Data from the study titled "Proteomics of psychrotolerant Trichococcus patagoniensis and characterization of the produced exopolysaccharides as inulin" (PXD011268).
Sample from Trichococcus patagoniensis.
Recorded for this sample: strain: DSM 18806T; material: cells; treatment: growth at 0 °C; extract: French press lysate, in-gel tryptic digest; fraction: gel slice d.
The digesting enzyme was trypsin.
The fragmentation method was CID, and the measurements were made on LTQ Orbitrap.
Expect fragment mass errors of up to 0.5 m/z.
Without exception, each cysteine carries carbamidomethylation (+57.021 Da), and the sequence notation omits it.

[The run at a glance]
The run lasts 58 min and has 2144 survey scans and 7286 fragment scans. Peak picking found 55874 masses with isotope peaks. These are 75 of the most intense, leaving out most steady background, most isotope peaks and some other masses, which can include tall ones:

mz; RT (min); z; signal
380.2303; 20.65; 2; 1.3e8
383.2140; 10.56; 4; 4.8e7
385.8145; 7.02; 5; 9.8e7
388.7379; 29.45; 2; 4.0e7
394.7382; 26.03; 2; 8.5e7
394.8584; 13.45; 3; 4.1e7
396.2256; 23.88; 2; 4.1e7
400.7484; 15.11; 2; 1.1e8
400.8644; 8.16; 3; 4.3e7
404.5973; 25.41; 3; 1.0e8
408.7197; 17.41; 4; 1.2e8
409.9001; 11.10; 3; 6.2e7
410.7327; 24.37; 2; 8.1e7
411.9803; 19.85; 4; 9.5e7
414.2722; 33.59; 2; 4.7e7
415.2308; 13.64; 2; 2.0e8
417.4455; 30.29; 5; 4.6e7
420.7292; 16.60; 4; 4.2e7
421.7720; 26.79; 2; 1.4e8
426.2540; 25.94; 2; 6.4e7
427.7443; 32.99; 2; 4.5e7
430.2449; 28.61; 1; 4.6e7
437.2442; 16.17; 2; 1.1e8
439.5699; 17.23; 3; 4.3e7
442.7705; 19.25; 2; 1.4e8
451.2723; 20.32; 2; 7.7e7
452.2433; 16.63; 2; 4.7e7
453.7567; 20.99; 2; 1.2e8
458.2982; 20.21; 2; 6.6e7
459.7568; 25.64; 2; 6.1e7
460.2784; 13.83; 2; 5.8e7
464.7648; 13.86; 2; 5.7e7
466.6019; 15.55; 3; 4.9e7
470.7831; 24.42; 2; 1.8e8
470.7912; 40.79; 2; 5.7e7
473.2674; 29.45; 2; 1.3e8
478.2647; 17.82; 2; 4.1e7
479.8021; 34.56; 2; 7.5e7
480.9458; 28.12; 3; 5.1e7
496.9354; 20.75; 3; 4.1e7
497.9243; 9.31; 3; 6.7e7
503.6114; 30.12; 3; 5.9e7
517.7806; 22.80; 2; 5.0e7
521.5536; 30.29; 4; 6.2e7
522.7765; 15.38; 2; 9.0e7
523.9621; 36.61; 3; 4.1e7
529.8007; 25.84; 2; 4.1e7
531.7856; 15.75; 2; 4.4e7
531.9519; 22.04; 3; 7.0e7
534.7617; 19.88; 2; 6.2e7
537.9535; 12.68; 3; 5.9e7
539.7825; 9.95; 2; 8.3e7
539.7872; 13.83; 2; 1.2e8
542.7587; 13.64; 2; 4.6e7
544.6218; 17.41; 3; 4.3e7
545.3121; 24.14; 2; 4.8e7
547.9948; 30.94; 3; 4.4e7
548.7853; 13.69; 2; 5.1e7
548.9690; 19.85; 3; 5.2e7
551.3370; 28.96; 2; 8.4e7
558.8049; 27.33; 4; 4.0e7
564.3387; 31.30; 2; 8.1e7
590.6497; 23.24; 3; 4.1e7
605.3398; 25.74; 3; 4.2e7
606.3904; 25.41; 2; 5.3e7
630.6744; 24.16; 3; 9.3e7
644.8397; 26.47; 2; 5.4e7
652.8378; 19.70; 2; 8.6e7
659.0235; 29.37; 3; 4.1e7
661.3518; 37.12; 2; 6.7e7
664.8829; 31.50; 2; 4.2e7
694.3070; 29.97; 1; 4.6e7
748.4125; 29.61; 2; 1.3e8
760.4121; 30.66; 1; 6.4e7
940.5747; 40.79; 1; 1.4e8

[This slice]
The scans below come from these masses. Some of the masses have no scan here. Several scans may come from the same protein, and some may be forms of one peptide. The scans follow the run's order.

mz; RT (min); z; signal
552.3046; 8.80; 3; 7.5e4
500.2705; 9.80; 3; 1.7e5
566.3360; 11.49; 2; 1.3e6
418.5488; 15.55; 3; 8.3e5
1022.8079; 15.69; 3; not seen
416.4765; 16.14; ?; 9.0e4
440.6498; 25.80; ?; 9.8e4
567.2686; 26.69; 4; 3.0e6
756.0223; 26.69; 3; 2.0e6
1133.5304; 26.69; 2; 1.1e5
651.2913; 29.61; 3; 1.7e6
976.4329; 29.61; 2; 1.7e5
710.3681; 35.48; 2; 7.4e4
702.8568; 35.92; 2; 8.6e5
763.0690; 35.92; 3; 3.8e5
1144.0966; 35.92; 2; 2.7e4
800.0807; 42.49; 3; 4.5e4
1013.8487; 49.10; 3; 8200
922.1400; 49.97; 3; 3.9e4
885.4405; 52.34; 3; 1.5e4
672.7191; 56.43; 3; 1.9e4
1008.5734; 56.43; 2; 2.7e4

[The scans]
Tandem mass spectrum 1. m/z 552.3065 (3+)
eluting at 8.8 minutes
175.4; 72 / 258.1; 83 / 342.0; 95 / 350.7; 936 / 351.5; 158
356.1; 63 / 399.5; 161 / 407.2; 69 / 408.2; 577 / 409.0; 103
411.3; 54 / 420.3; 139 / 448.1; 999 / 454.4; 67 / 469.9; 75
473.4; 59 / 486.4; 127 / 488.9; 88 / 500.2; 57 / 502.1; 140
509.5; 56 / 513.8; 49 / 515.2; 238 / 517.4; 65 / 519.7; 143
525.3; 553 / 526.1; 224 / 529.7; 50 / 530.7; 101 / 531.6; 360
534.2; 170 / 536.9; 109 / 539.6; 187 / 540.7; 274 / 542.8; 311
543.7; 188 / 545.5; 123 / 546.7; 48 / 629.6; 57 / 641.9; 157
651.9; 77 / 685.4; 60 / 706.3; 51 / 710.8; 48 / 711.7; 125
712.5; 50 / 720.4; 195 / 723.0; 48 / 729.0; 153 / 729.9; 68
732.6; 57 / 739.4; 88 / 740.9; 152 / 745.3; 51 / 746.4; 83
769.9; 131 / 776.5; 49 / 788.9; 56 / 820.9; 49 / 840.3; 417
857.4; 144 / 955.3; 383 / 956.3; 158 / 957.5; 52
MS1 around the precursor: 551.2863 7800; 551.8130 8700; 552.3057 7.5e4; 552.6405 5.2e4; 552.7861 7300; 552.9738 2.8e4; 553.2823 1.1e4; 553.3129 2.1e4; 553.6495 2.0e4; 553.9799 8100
Fragment ions:
448.1 → y12+++
350.7 → y6++
408.2 → y7++
840.3 → b8+
955.3 → b9+
540.7 → y10-H2O++
515.2 → y4+
956.3 → b9+ 13C
729.0 → y13++
740.9 → b14++
486.4 → y13+++
258.1 → y4++
Putative peptide: VVDSRPADDGKAIRR [90%]
Protein: Transcriptional repressor NrdR (nrdR, A0A2T5IQZ1)

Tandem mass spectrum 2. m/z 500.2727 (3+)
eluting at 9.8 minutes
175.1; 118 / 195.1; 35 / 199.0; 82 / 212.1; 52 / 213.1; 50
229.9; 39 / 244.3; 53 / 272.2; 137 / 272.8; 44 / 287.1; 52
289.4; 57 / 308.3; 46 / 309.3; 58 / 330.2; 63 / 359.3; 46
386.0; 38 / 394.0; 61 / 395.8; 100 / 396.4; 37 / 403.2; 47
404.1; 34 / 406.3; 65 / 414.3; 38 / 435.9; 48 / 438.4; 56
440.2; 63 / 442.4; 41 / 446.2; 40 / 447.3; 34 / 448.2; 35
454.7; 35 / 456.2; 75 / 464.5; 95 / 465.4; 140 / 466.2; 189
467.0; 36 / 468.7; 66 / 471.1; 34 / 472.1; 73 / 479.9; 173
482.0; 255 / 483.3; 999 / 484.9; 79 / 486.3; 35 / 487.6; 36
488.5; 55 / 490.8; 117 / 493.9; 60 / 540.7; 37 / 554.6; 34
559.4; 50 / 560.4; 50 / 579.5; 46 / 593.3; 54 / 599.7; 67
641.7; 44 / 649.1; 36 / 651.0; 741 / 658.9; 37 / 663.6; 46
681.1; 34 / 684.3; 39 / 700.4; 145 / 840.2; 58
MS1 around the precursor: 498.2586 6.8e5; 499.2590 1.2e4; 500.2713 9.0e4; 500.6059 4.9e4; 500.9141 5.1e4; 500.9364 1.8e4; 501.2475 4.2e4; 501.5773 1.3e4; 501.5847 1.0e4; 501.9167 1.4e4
Compared with scan 1, this peptide measures about 156.10 Da lighter. Recurring here: that scan's b8+. Moved by the same mass, divided by the ion's charge: scan 1's y12+++ to 395.8 (y11+++ here), y13++ to 651.0 (y12++ here).
Fragment ions:
651.0 → y12++
700.4 → y13++
175.1 → y1+
395.8 → y11+++
199.0 → b2+
840.2 → b8+
Putative peptide: VVDSRPADDGKAIR [99%]
Protein: Transcriptional repressor NrdR (nrdR, A0A2T5IQZ1)

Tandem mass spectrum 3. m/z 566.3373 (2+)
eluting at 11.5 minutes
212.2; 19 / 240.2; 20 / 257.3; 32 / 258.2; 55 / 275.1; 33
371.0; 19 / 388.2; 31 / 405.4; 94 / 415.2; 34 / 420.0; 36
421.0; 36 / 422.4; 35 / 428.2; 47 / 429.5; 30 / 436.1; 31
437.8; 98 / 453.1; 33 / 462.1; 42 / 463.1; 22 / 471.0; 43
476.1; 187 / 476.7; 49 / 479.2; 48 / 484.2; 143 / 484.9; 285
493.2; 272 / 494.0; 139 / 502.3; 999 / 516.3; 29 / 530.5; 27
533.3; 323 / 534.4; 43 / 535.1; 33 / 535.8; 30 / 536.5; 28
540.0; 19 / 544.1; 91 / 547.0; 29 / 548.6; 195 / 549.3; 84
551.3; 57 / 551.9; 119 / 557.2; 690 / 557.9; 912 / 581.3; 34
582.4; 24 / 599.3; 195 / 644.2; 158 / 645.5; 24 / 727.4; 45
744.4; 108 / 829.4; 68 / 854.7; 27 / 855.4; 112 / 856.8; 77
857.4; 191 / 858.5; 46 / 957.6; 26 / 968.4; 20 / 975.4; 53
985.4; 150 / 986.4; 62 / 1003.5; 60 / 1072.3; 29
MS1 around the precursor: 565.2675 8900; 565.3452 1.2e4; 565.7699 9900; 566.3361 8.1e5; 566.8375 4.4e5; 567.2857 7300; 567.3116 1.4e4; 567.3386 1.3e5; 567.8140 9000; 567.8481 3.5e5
Fragment ions:
502.3 → y4+
557.2 → p-H2O++
533.3 → b4+
493.2 → b8++
599.3 → y5+
857.4 → b7+
484.2 → y4-H2O+ or b8-H2O++
744.4 → b6+
437.8 → y7++
405.4 → b3+
975.4 → y8+
858.5 → b7+ 13C
534.4 → b4+ 13C
581.3 → y5-H2O+
275.1 → y2+
516.3 → b4-NH3+
Putative peptide: RTFKPNLQK [99%]
Protein: Large ribosomal subunit protein bL28 (rpmB, A0A2T5IAH3)

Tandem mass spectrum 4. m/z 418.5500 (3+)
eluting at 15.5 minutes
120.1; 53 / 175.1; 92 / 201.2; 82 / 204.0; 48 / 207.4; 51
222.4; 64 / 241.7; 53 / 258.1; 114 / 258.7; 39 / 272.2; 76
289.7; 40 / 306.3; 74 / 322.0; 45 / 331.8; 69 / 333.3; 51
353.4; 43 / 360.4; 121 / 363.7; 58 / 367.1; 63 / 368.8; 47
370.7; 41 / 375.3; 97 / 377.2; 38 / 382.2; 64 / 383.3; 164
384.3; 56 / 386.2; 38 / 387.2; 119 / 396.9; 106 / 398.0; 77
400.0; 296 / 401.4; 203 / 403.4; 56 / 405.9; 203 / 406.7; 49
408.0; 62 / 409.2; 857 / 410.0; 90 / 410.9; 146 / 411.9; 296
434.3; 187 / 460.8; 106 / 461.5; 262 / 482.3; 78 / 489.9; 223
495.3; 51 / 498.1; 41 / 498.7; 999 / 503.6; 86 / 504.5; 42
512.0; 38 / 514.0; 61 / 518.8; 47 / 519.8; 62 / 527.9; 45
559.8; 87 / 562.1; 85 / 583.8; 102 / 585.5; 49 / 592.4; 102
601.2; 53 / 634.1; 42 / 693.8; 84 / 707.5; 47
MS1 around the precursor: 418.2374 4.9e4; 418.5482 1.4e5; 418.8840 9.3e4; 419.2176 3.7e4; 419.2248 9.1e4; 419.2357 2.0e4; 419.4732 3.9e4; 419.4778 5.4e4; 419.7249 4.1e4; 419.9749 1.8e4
Fragment ions:
498.7 → y8++
461.5 → y4+
489.9 → y8-H2O++
434.3 → y7++
360.4 → y3+
387.2 → b3+
258.1 → b2+
120.1 → imm F
707.5 → y6+
Putative peptide: (ac)-SKECFVTGRK [65%]; alternatively SK(ac)ECFVTGRK [15%]
Protein: Large ribosomal subunit protein bL28 (rpmB, A0A2T5IAH3), if the peptide is right

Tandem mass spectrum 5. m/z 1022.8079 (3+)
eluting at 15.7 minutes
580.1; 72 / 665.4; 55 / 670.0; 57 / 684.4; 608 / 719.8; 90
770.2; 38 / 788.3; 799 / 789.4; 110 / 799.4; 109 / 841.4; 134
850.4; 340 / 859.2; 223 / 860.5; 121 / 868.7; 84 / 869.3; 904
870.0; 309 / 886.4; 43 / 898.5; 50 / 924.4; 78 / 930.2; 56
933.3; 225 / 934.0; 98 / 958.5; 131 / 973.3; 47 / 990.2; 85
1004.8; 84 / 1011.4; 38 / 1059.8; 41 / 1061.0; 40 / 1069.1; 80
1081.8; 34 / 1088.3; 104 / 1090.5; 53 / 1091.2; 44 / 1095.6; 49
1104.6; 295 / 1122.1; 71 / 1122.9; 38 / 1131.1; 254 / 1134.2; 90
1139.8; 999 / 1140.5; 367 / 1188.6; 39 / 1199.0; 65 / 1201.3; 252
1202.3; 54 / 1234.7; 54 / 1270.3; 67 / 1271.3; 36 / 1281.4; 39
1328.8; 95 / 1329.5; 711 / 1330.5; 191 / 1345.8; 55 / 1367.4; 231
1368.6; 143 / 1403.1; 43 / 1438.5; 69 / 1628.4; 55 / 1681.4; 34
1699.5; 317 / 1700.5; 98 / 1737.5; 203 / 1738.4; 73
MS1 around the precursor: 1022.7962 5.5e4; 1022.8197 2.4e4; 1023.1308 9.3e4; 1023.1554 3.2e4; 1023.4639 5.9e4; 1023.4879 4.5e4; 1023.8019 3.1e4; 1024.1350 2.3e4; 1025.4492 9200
Fragment ions:
1139.8 → b23++
869.3 → y17++
788.3 → y7+
1329.5 → b13+
684.4 → y13++
850.4 → b17++
1699.5 → b17+
1104.6 → b22++
1131.1 → b23-H2O++
1201.3 → b12+
1367.4 → y13+
933.3 → y18++
859.2 → y8+
1737.5 → y17+
1330.5 → b13+ 13C
1368.6 → y13+ 13C
841.4 → b17-H2O++ or y8-H2O+
860.5 → y17-H2O++ or y17-NH3++
789.4 → y7+ 13C
799.4 → b8+
1088.3 → b11+
1700.5 → b17+ 13C
719.8 → y14++
1134.2 → y22++
990.2 → y19++
1004.8 → b20++
1069.1 → b21++
924.4 → y18-H2O++
1738.4 → y17+ 13C
1438.5 → y14+
1199.0 → y23++
670.0 → b7+
930.2 → y9+
665.4 → b13++
1345.8 → b27++
1202.3 → b12+ 13C
1234.7 → y24++
973.3 → b10+
1403.1 → b28++
886.4 → b9+
1059.8 → b21-H2O++
1188.6 → b24++
770.2 → y7-H2O+
1081.8 → y21-H2O++
Putative peptide: KAEQAAAESSDIQPSDAPPNEAAPGKEDNE [99%]
Protein: Transcriptional repressor NrdR (nrdR, A0A2T5IQZ1)

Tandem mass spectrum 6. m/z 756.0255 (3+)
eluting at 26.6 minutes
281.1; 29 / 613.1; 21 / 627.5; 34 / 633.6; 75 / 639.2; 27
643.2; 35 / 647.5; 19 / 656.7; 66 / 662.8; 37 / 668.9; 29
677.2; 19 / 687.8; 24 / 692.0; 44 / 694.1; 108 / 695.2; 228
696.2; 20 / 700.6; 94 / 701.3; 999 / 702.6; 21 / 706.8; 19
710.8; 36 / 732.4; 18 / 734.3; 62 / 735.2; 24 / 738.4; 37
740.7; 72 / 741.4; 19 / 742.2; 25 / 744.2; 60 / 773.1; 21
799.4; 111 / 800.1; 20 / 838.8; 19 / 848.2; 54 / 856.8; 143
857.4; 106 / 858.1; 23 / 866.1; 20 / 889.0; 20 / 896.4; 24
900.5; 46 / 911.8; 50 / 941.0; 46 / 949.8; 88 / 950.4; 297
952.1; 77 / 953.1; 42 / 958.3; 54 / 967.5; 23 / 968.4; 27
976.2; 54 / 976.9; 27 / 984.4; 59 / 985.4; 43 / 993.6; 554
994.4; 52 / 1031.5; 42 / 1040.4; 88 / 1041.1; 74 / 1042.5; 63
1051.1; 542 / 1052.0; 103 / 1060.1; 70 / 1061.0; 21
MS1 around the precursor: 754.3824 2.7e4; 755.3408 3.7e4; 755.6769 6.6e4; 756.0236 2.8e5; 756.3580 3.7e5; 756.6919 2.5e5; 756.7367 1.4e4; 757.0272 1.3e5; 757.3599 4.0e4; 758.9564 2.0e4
Fragment ions:
701.3 → b18+++
993.6 → b17++
1051.1 → b18++
856.8 → b15++
799.4 → b14++
694.1 → y17+++
949.8 → b16++
1040.4 → y17++
1042.5 → y8+
281.1 → y2+
Putative peptide: SVKEAKPVEKQEEDDWSDF [99%]
Protein: Phage shock protein C (PspC) family protein (C8U37_106139, A0A2T5IMG1)

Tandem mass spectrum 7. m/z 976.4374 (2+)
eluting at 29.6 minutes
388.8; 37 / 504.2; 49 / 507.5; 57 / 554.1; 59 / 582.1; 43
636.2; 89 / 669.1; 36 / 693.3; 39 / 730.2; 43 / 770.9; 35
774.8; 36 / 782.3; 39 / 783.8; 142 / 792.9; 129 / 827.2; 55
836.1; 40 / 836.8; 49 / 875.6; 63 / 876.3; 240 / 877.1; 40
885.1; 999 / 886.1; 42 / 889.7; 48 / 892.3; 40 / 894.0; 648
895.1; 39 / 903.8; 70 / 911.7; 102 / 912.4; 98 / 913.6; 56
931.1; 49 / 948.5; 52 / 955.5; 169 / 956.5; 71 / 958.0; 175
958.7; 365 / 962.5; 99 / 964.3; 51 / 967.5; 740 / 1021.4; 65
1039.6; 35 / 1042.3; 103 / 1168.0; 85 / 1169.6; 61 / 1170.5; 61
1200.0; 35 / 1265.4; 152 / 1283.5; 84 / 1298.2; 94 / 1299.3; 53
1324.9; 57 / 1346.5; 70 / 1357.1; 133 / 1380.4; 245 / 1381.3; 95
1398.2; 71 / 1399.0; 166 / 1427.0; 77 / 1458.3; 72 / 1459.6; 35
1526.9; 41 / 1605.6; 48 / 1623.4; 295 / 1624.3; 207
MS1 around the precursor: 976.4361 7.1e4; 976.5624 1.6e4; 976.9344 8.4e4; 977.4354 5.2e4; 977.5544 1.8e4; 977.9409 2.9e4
Compared with scan 6, this peptide measures about 314.19 Da lighter. The peaks in common include that scan's y8+. Moved by the same mass, divided by the ion's charge: that scan's b16++ to 792.9 (b13++ here), b18++ to 894.0 (b15++ here).
Fragment ions:
885.1 → b15-H2O++
967.5 → p-H2O++
894.0 → b15++
1623.4 → y13+
1380.4 → b12-H2O+
876.3 → y14++
1624.3 → y13+ 13C
1265.4 → b11-H2O+
792.9 → b13++
1042.3 → y8+
911.7 → y15++
1381.3 → b12-H2O+ 13C
1298.2 → y10+
636.2 → b6-H2O+
1283.5 → b11+
1021.4 → b9-H2O+
1170.5 → y9+
554.1 → y4+
1299.3 → y10+ 13C
1605.6 → y13-H2O+
892.3 → b8-H2O+
782.3 → b7+
669.1 → y5+
1039.6 → b9+
Putative peptide: EAKPVEKQEEDDWSDF [99%]
Protein: Phage shock protein C (PspC) family protein (C8U37_106139, A0A2T5IMG1)

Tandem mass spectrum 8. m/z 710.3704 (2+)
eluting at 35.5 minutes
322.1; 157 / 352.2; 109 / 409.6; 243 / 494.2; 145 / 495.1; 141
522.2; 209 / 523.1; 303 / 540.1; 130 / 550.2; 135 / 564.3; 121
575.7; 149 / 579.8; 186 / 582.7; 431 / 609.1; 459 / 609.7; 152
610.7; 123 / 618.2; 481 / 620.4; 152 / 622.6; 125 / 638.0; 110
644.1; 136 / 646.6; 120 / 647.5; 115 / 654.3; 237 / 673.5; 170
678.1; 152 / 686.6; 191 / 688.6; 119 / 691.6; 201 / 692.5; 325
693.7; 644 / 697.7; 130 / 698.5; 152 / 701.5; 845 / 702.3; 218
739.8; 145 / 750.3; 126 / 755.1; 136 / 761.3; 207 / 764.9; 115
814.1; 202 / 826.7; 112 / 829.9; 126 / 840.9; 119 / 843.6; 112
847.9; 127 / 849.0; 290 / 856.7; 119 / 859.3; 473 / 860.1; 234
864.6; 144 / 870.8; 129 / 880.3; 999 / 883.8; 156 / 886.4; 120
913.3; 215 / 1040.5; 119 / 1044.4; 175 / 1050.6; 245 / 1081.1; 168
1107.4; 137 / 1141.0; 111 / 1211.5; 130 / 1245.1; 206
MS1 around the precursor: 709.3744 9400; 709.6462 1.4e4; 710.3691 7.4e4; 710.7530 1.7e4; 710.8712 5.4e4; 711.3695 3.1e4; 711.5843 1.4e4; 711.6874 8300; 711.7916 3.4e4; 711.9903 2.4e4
Fragment ions:
880.3 → y7+
701.5 → p-H2O++
618.2 → y11++
582.7 → y10++
1050.6 → y9+
654.3 → b7+
522.2 → b6-H2O+
322.1 → y2+
550.2 → y4+
352.2 → b4-H2O+
Putative peptide: ALANGINTDDIFR [99%]
Protein: Tryptophan synthase alpha chain (trpA, A0A2T5IPM1)

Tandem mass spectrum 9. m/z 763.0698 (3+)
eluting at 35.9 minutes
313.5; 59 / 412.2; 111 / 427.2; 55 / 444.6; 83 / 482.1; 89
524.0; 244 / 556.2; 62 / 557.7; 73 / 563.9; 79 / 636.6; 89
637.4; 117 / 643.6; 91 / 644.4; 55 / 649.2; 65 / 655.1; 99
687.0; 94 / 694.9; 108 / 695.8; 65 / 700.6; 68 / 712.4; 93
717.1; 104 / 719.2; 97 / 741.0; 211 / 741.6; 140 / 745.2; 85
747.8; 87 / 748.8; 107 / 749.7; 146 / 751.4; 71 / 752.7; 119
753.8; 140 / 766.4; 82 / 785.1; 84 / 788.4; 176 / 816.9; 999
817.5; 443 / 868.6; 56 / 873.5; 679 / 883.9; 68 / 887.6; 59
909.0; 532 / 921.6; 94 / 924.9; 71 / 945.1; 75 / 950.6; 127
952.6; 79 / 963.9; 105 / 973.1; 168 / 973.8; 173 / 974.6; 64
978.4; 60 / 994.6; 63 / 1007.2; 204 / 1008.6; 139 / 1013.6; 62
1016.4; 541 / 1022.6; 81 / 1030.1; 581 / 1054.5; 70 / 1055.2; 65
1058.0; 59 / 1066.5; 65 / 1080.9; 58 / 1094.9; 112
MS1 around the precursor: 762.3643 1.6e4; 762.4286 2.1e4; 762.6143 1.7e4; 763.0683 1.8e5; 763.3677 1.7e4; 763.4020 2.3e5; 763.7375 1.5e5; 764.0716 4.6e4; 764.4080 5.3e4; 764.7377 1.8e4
Fragment ions:
816.9 → y15++
873.5 → y16++
1030.1 → y19++
909.0 → y17++
788.4 → y14++
973.8 → y18++
637.4 → b6-H2O+
712.4 → b7+
Putative peptide: EVLEAIGADTVILPEKETGM(ox)R [99%]
Protein: Trk system potassium uptake protein TrkA (C8U37_11844, A0A2T5IEH2)

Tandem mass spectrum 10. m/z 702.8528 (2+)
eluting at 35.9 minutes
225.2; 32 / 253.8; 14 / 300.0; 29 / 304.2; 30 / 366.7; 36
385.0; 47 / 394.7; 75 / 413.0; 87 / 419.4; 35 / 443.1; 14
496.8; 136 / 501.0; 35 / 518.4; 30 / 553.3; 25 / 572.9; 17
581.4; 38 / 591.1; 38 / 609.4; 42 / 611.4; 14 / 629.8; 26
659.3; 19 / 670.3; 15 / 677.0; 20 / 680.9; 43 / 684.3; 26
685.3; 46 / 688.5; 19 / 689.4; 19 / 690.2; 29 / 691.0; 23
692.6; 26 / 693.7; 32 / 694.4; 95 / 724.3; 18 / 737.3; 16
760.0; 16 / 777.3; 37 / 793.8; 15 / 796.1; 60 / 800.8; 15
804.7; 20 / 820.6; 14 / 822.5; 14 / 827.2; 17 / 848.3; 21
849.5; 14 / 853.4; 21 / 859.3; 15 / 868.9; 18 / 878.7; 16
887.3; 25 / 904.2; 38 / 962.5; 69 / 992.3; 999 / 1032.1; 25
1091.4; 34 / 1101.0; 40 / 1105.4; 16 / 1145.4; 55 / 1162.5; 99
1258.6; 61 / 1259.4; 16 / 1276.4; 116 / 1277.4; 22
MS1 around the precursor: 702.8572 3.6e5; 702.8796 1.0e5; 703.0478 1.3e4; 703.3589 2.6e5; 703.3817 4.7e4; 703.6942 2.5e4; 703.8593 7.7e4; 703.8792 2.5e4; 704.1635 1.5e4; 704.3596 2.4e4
Fragment ions:
992.3 → y8+
496.8 → y8++
1162.5 → y10+
413.0 → b4+
1258.6 → y11-NH3+
796.1 → y6+
1145.4 → y10-NH3+
385.0 → a4+
609.4 → b6+
591.1 → b6-H2O+
501.0 → y4-NH3+
225.2 → b2-H2O+
693.7 → p-H2O++
304.2 → y2+
300.0 → b3+
553.3 → y9++
887.3 → b8+
724.3 → b7+
1259.4 → y11-NH3+ 13C
Putative peptide: ELGLPVDYVDER [99%]
Protein: Putative pre-16S rRNA nuclease (C8U37_101184, A0A2T5IR99)

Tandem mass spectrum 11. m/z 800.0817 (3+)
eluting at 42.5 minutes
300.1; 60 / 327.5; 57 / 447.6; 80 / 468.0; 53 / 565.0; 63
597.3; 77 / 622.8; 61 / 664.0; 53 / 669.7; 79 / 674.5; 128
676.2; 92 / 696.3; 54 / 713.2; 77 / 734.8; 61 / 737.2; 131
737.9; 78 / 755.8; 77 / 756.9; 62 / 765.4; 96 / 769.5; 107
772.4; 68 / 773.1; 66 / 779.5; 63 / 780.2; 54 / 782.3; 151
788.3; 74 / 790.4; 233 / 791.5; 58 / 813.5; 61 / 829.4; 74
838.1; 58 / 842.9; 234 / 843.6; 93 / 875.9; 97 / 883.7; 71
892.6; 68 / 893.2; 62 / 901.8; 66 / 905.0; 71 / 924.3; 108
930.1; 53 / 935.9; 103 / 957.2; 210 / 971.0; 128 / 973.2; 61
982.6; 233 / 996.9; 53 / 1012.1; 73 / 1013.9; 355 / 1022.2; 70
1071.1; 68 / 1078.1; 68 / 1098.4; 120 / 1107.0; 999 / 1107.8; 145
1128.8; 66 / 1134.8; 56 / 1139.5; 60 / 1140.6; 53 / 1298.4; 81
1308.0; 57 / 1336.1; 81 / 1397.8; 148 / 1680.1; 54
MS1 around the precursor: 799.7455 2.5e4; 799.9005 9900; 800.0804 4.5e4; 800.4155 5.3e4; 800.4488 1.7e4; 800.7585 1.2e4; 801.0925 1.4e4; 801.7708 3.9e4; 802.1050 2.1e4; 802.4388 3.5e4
Fragment ions:
1107.0 → y20++
1013.9 → y18++
842.9 → y15++
982.6 → y8-NH3+ or b10-H2O+
790.4 → y14-H2O++
957.2 → y17++
782.3 → b8-H2O+
1397.8 → y12+
737.2 → y6+
1098.4 → y20-H2O++ or y20-NH3++
1298.4 → y11+
755.8 → y13++
597.3 → b6-NH3+
713.2 → b7+
892.6 → y16++
696.3 → b7-NH3+
Putative peptide: ALGENEVSSIVIGEYVM(ox)DKLSK at M+1 [99%]
Protein: Transcriptional repressor NrdR (nrdR, A0A2T5IQZ1)

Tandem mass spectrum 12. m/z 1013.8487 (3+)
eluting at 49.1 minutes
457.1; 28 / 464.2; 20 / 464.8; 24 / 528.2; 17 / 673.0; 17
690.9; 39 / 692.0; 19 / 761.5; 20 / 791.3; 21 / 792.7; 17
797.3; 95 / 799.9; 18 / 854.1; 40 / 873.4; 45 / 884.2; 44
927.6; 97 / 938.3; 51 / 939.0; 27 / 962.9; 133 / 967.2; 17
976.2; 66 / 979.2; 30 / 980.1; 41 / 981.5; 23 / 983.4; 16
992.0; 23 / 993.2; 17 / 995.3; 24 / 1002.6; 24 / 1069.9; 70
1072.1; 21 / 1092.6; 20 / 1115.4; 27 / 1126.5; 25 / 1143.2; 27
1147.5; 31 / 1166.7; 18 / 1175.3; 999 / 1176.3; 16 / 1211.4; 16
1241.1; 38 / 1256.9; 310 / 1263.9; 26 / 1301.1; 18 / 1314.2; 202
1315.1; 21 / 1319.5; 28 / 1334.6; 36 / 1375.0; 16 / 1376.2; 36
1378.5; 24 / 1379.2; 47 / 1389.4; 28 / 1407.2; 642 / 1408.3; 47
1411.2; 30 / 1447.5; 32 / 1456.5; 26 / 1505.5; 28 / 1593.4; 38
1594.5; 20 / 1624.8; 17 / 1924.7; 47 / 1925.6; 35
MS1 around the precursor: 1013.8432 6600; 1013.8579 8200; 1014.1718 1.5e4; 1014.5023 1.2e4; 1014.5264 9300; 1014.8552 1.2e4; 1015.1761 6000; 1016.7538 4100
Fragment ions:
1175.3 → y22++
1407.2 → y26++
1256.9 → y23++
1314.2 → y24++
962.9 → y18++ or b18-H2O++
927.6 → y17++
797.3 → y15++
1069.9 → y20++
976.2 → y27+++
1924.7 → y18+
690.9 → b6+
1593.4 → y15+
1376.2 → b25++
1925.6 → y18+ 13C
1115.4 → b10+
1126.5 → y21++
1378.5 → y25++
1594.5 → y15+ 13C
692.0 → b6+ 13C
Putative peptide: LIGEDYPIDVAFLPIGDNYTM(ox)GPKDAAK [99%]
Protein: UPF0173 metal-dependent hydrolase C8U37_1333 (C8U37_1333, A0A2T5I803)

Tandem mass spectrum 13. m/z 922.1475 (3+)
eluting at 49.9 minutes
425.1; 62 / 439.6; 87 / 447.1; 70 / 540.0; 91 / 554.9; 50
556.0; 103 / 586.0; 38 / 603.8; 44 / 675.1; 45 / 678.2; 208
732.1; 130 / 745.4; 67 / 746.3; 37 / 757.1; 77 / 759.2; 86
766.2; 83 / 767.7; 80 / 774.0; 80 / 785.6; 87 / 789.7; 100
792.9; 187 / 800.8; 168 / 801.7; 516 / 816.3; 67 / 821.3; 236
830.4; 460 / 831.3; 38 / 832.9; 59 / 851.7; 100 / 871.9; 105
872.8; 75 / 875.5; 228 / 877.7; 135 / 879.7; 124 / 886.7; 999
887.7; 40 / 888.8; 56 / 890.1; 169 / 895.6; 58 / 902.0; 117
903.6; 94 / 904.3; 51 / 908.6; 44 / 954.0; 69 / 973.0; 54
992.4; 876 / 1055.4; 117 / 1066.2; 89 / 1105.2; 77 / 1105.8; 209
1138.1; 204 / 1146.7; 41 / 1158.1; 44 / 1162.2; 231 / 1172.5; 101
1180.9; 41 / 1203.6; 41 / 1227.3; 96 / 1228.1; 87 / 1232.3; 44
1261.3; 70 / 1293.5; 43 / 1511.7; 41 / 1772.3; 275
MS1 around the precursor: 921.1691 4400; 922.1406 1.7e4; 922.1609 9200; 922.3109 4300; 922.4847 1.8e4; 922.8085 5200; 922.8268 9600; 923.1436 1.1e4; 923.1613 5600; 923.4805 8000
Fragment ions:
886.7 → b17++
992.4 → y8+
801.7 → b15++
830.4 → b16++
1105.8 → y9+
1138.1 → y20-H2O++
792.9 → b15-H2O++
895.6 → y7+
554.9 → y14+++
1203.6 → y21++
Putative peptide: AEASIAYGNLLEKELGLPVDYVDER [90%]
Protein: Putative pre-16S rRNA nuclease (C8U37_101184, A0A2T5IR99)

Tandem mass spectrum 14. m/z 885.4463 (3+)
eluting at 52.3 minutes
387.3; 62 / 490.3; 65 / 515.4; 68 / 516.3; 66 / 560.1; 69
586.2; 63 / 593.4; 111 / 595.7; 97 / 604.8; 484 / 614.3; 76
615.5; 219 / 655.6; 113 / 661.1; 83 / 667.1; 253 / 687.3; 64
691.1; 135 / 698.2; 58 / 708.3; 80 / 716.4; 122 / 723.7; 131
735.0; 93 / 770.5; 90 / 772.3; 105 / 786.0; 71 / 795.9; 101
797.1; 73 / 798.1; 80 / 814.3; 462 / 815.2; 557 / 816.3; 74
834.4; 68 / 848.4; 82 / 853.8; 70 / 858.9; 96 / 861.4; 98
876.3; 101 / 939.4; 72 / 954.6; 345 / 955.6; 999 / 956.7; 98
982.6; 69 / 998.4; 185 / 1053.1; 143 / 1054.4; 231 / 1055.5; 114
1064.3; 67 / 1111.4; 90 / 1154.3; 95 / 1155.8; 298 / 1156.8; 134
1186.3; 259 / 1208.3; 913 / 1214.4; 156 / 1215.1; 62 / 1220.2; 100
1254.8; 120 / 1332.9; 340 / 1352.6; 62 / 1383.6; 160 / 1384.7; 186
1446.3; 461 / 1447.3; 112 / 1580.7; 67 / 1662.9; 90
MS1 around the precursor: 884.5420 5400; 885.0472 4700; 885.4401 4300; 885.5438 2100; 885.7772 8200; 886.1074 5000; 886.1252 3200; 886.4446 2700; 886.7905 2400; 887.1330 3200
Relative to scan 12, this peptide measures about 385.21 Da lighter. The peaks in common include that scan's b6+. Moved by the same mass, divided by the ion's charge: that scan's y15+ to 1208.3 (y11+ here), y15++ to 604.8 (y11++ here), y17++ to 735.0 (y13++ here), y22++ to 982.6 (y18++ here), y23++ to 1064.3 (y19++ here).
Fragment ions:
1208.3 → y11+
604.8 → y11++
1446.3 → b13+
1186.3 → b11+
667.1 → b12++
998.4 → y9+ or b9-H2O+
1214.4 → y22++
1053.1 → b19++
691.1 → b6+
723.7 → b13++
1254.8 → b23++
1447.3 → b13+ 13C
772.3 → b14++
735.0 → y13++
1111.4 → y10+
770.5 → y14++
661.1 → y12++
848.4 → b16-H2O++
982.6 → y18++
1064.3 → y19++
Putative peptide: LIGEDYPIDVAFLPIGDNYTM(ox)GPK [90%]
Protein: UPF0173 metal-dependent hydrolase C8U37_1333 (C8U37_1333, A0A2T5I803)

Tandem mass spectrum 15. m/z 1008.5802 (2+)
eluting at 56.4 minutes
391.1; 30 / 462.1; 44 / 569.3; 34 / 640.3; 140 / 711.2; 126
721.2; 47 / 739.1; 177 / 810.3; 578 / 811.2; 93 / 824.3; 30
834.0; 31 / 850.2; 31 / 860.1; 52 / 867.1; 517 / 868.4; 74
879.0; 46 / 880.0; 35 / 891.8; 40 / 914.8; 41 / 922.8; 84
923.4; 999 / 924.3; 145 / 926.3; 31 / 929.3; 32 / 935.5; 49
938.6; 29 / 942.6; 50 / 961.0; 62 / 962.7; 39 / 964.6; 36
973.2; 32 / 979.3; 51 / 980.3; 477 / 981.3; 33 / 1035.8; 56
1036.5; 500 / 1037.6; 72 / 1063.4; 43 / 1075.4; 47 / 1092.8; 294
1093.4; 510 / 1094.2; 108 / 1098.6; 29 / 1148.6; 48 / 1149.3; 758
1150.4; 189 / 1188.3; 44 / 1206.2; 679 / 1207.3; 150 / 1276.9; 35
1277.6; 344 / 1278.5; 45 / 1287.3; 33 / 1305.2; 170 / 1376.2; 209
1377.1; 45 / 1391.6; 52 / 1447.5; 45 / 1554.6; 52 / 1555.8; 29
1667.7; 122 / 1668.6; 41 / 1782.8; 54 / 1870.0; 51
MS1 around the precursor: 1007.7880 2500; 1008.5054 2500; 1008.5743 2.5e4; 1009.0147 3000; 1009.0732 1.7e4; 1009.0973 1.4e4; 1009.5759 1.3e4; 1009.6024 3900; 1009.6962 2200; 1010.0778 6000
Fragment ions:
923.4 → b9+
810.3 → b8+
867.1 → y7+
1093.4 → y9+
1036.5 → b10+
980.3 → y8+
1277.6 → b12+
739.1 → y6+
924.3 → b9+ 13C
640.3 → b6+
711.2 → b7+
1667.7 → b15+
1094.2 → y9+ 13C
811.2 → b8+ 13C
1037.6 → b10+ 13C
1782.8 → b16+
1391.6 → b13+
1554.6 → b14+
1870.0 → b17+
721.2 → y6-H2O+
1075.4 → y9-H2O+
1278.5 → b12+ 13C
1447.5 → y13+
1668.6 → b15+ 13C
891.8 → b16++
981.3 → y8+ 13C
850.2 → y7-NH3+
Putative peptide: VIDKLAAVILLQNYLDSQ [99%]
Protein: Putative pre-16S rRNA nuclease (C8U37_101184, A0A2T5IR99)

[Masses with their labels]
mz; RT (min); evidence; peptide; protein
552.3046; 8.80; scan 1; VVDSRPADDGKAIRR; nrdR
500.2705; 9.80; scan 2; VVDSRPADDGKAIR; nrdR
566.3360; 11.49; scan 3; RTFKPNLQK; rpmB
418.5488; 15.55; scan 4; (ac)-SKECFVTGRK (uncertain); rpmB, if the peptide is right
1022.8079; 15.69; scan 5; KAEQAAAESSDIQPSDAPPNEAAPGKEDNE; nrdR
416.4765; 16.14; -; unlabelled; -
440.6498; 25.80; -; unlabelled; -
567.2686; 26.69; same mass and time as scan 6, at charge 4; SVKEAKPVEKQEEDDWSDF; Phage shock protein C (PspC) family protein (A0A2T5IMG1)
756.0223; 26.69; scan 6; SVKEAKPVEKQEEDDWSDF; Phage shock protein C (PspC) family protein (A0A2T5IMG1)
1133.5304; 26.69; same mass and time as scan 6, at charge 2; SVKEAKPVEKQEEDDWSDF; Phage shock protein C (PspC) family protein (A0A2T5IMG1)
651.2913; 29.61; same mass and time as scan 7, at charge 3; EAKPVEKQEEDDWSDF; Phage shock protein C (PspC) family protein (A0A2T5IMG1)
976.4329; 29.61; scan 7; EAKPVEKQEEDDWSDF; Phage shock protein C (PspC) family protein (A0A2T5IMG1)
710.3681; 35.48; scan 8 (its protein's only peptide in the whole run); ALANGINTDDIFR; trpA (rests on one peptide)
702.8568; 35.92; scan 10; ELGLPVDYVDER; Putative pre-16S rRNA nuclease (A0A2T5IR99)
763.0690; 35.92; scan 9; EVLEAIGADTVILPEKETGM(ox)R; Trk system potassium uptake protein TrkA (A0A2T5IEH2)
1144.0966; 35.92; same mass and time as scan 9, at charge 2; EVLEAIGADTVILPEKETGM(ox)R; Trk system potassium uptake protein TrkA (A0A2T5IEH2)
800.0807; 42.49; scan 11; ALGENEVSSIVIGEYVM(ox)DKLSK at M+1; nrdR
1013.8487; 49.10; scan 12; LIGEDYPIDVAFLPIGDNYTM(ox)GPKDAAK; UPF0173 metal-dependent hydrolase C8U37_1333 (A0A2T5I803)
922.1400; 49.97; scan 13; AEASIAYGNLLEKELGLPVDYVDER; Putative pre-16S rRNA nuclease (A0A2T5IR99)
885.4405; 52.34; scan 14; LIGEDYPIDVAFLPIGDNYTM(ox)GPK; UPF0173 metal-dependent hydrolase C8U37_1333 (A0A2T5I803)
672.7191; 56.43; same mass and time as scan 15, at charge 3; VIDKLAAVILLQNYLDSQ; Putative pre-16S rRNA nuclease (A0A2T5IR99)
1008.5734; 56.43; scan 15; VIDKLAAVILLQNYLDSQ; Putative pre-16S rRNA nuclease (A0A2T5IR99)

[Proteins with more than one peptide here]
- Scans 1, 2, 5 and 11: 4 peptides of Transcriptional repressor NrdR (nrdR, A0A2T5IQZ1). These scans cover residues 13-27, 97-118 and 151-180 of its 180 residues.
- Scans 6 and 7: 2 peptides of Phage shock protein C (PspC) family protein (C8U37_106139, A0A2T5IMG1). These scans cover residues 87-105 of its 105 residues.
- Scans 10, 13 and 15: 3 peptides of Putative pre-16S rRNA nuclease (C8U37_101184, A0A2T5IR99). These scans cover residues 73-97 and 121-138 of its 138 residues.
- Scans 12 and 14: 2 peptides of UPF0173 metal-dependent hydrolase C8U37_1333 (C8U37_1333, A0A2T5I803). These scans cover residues 151-178 of its 226 residues.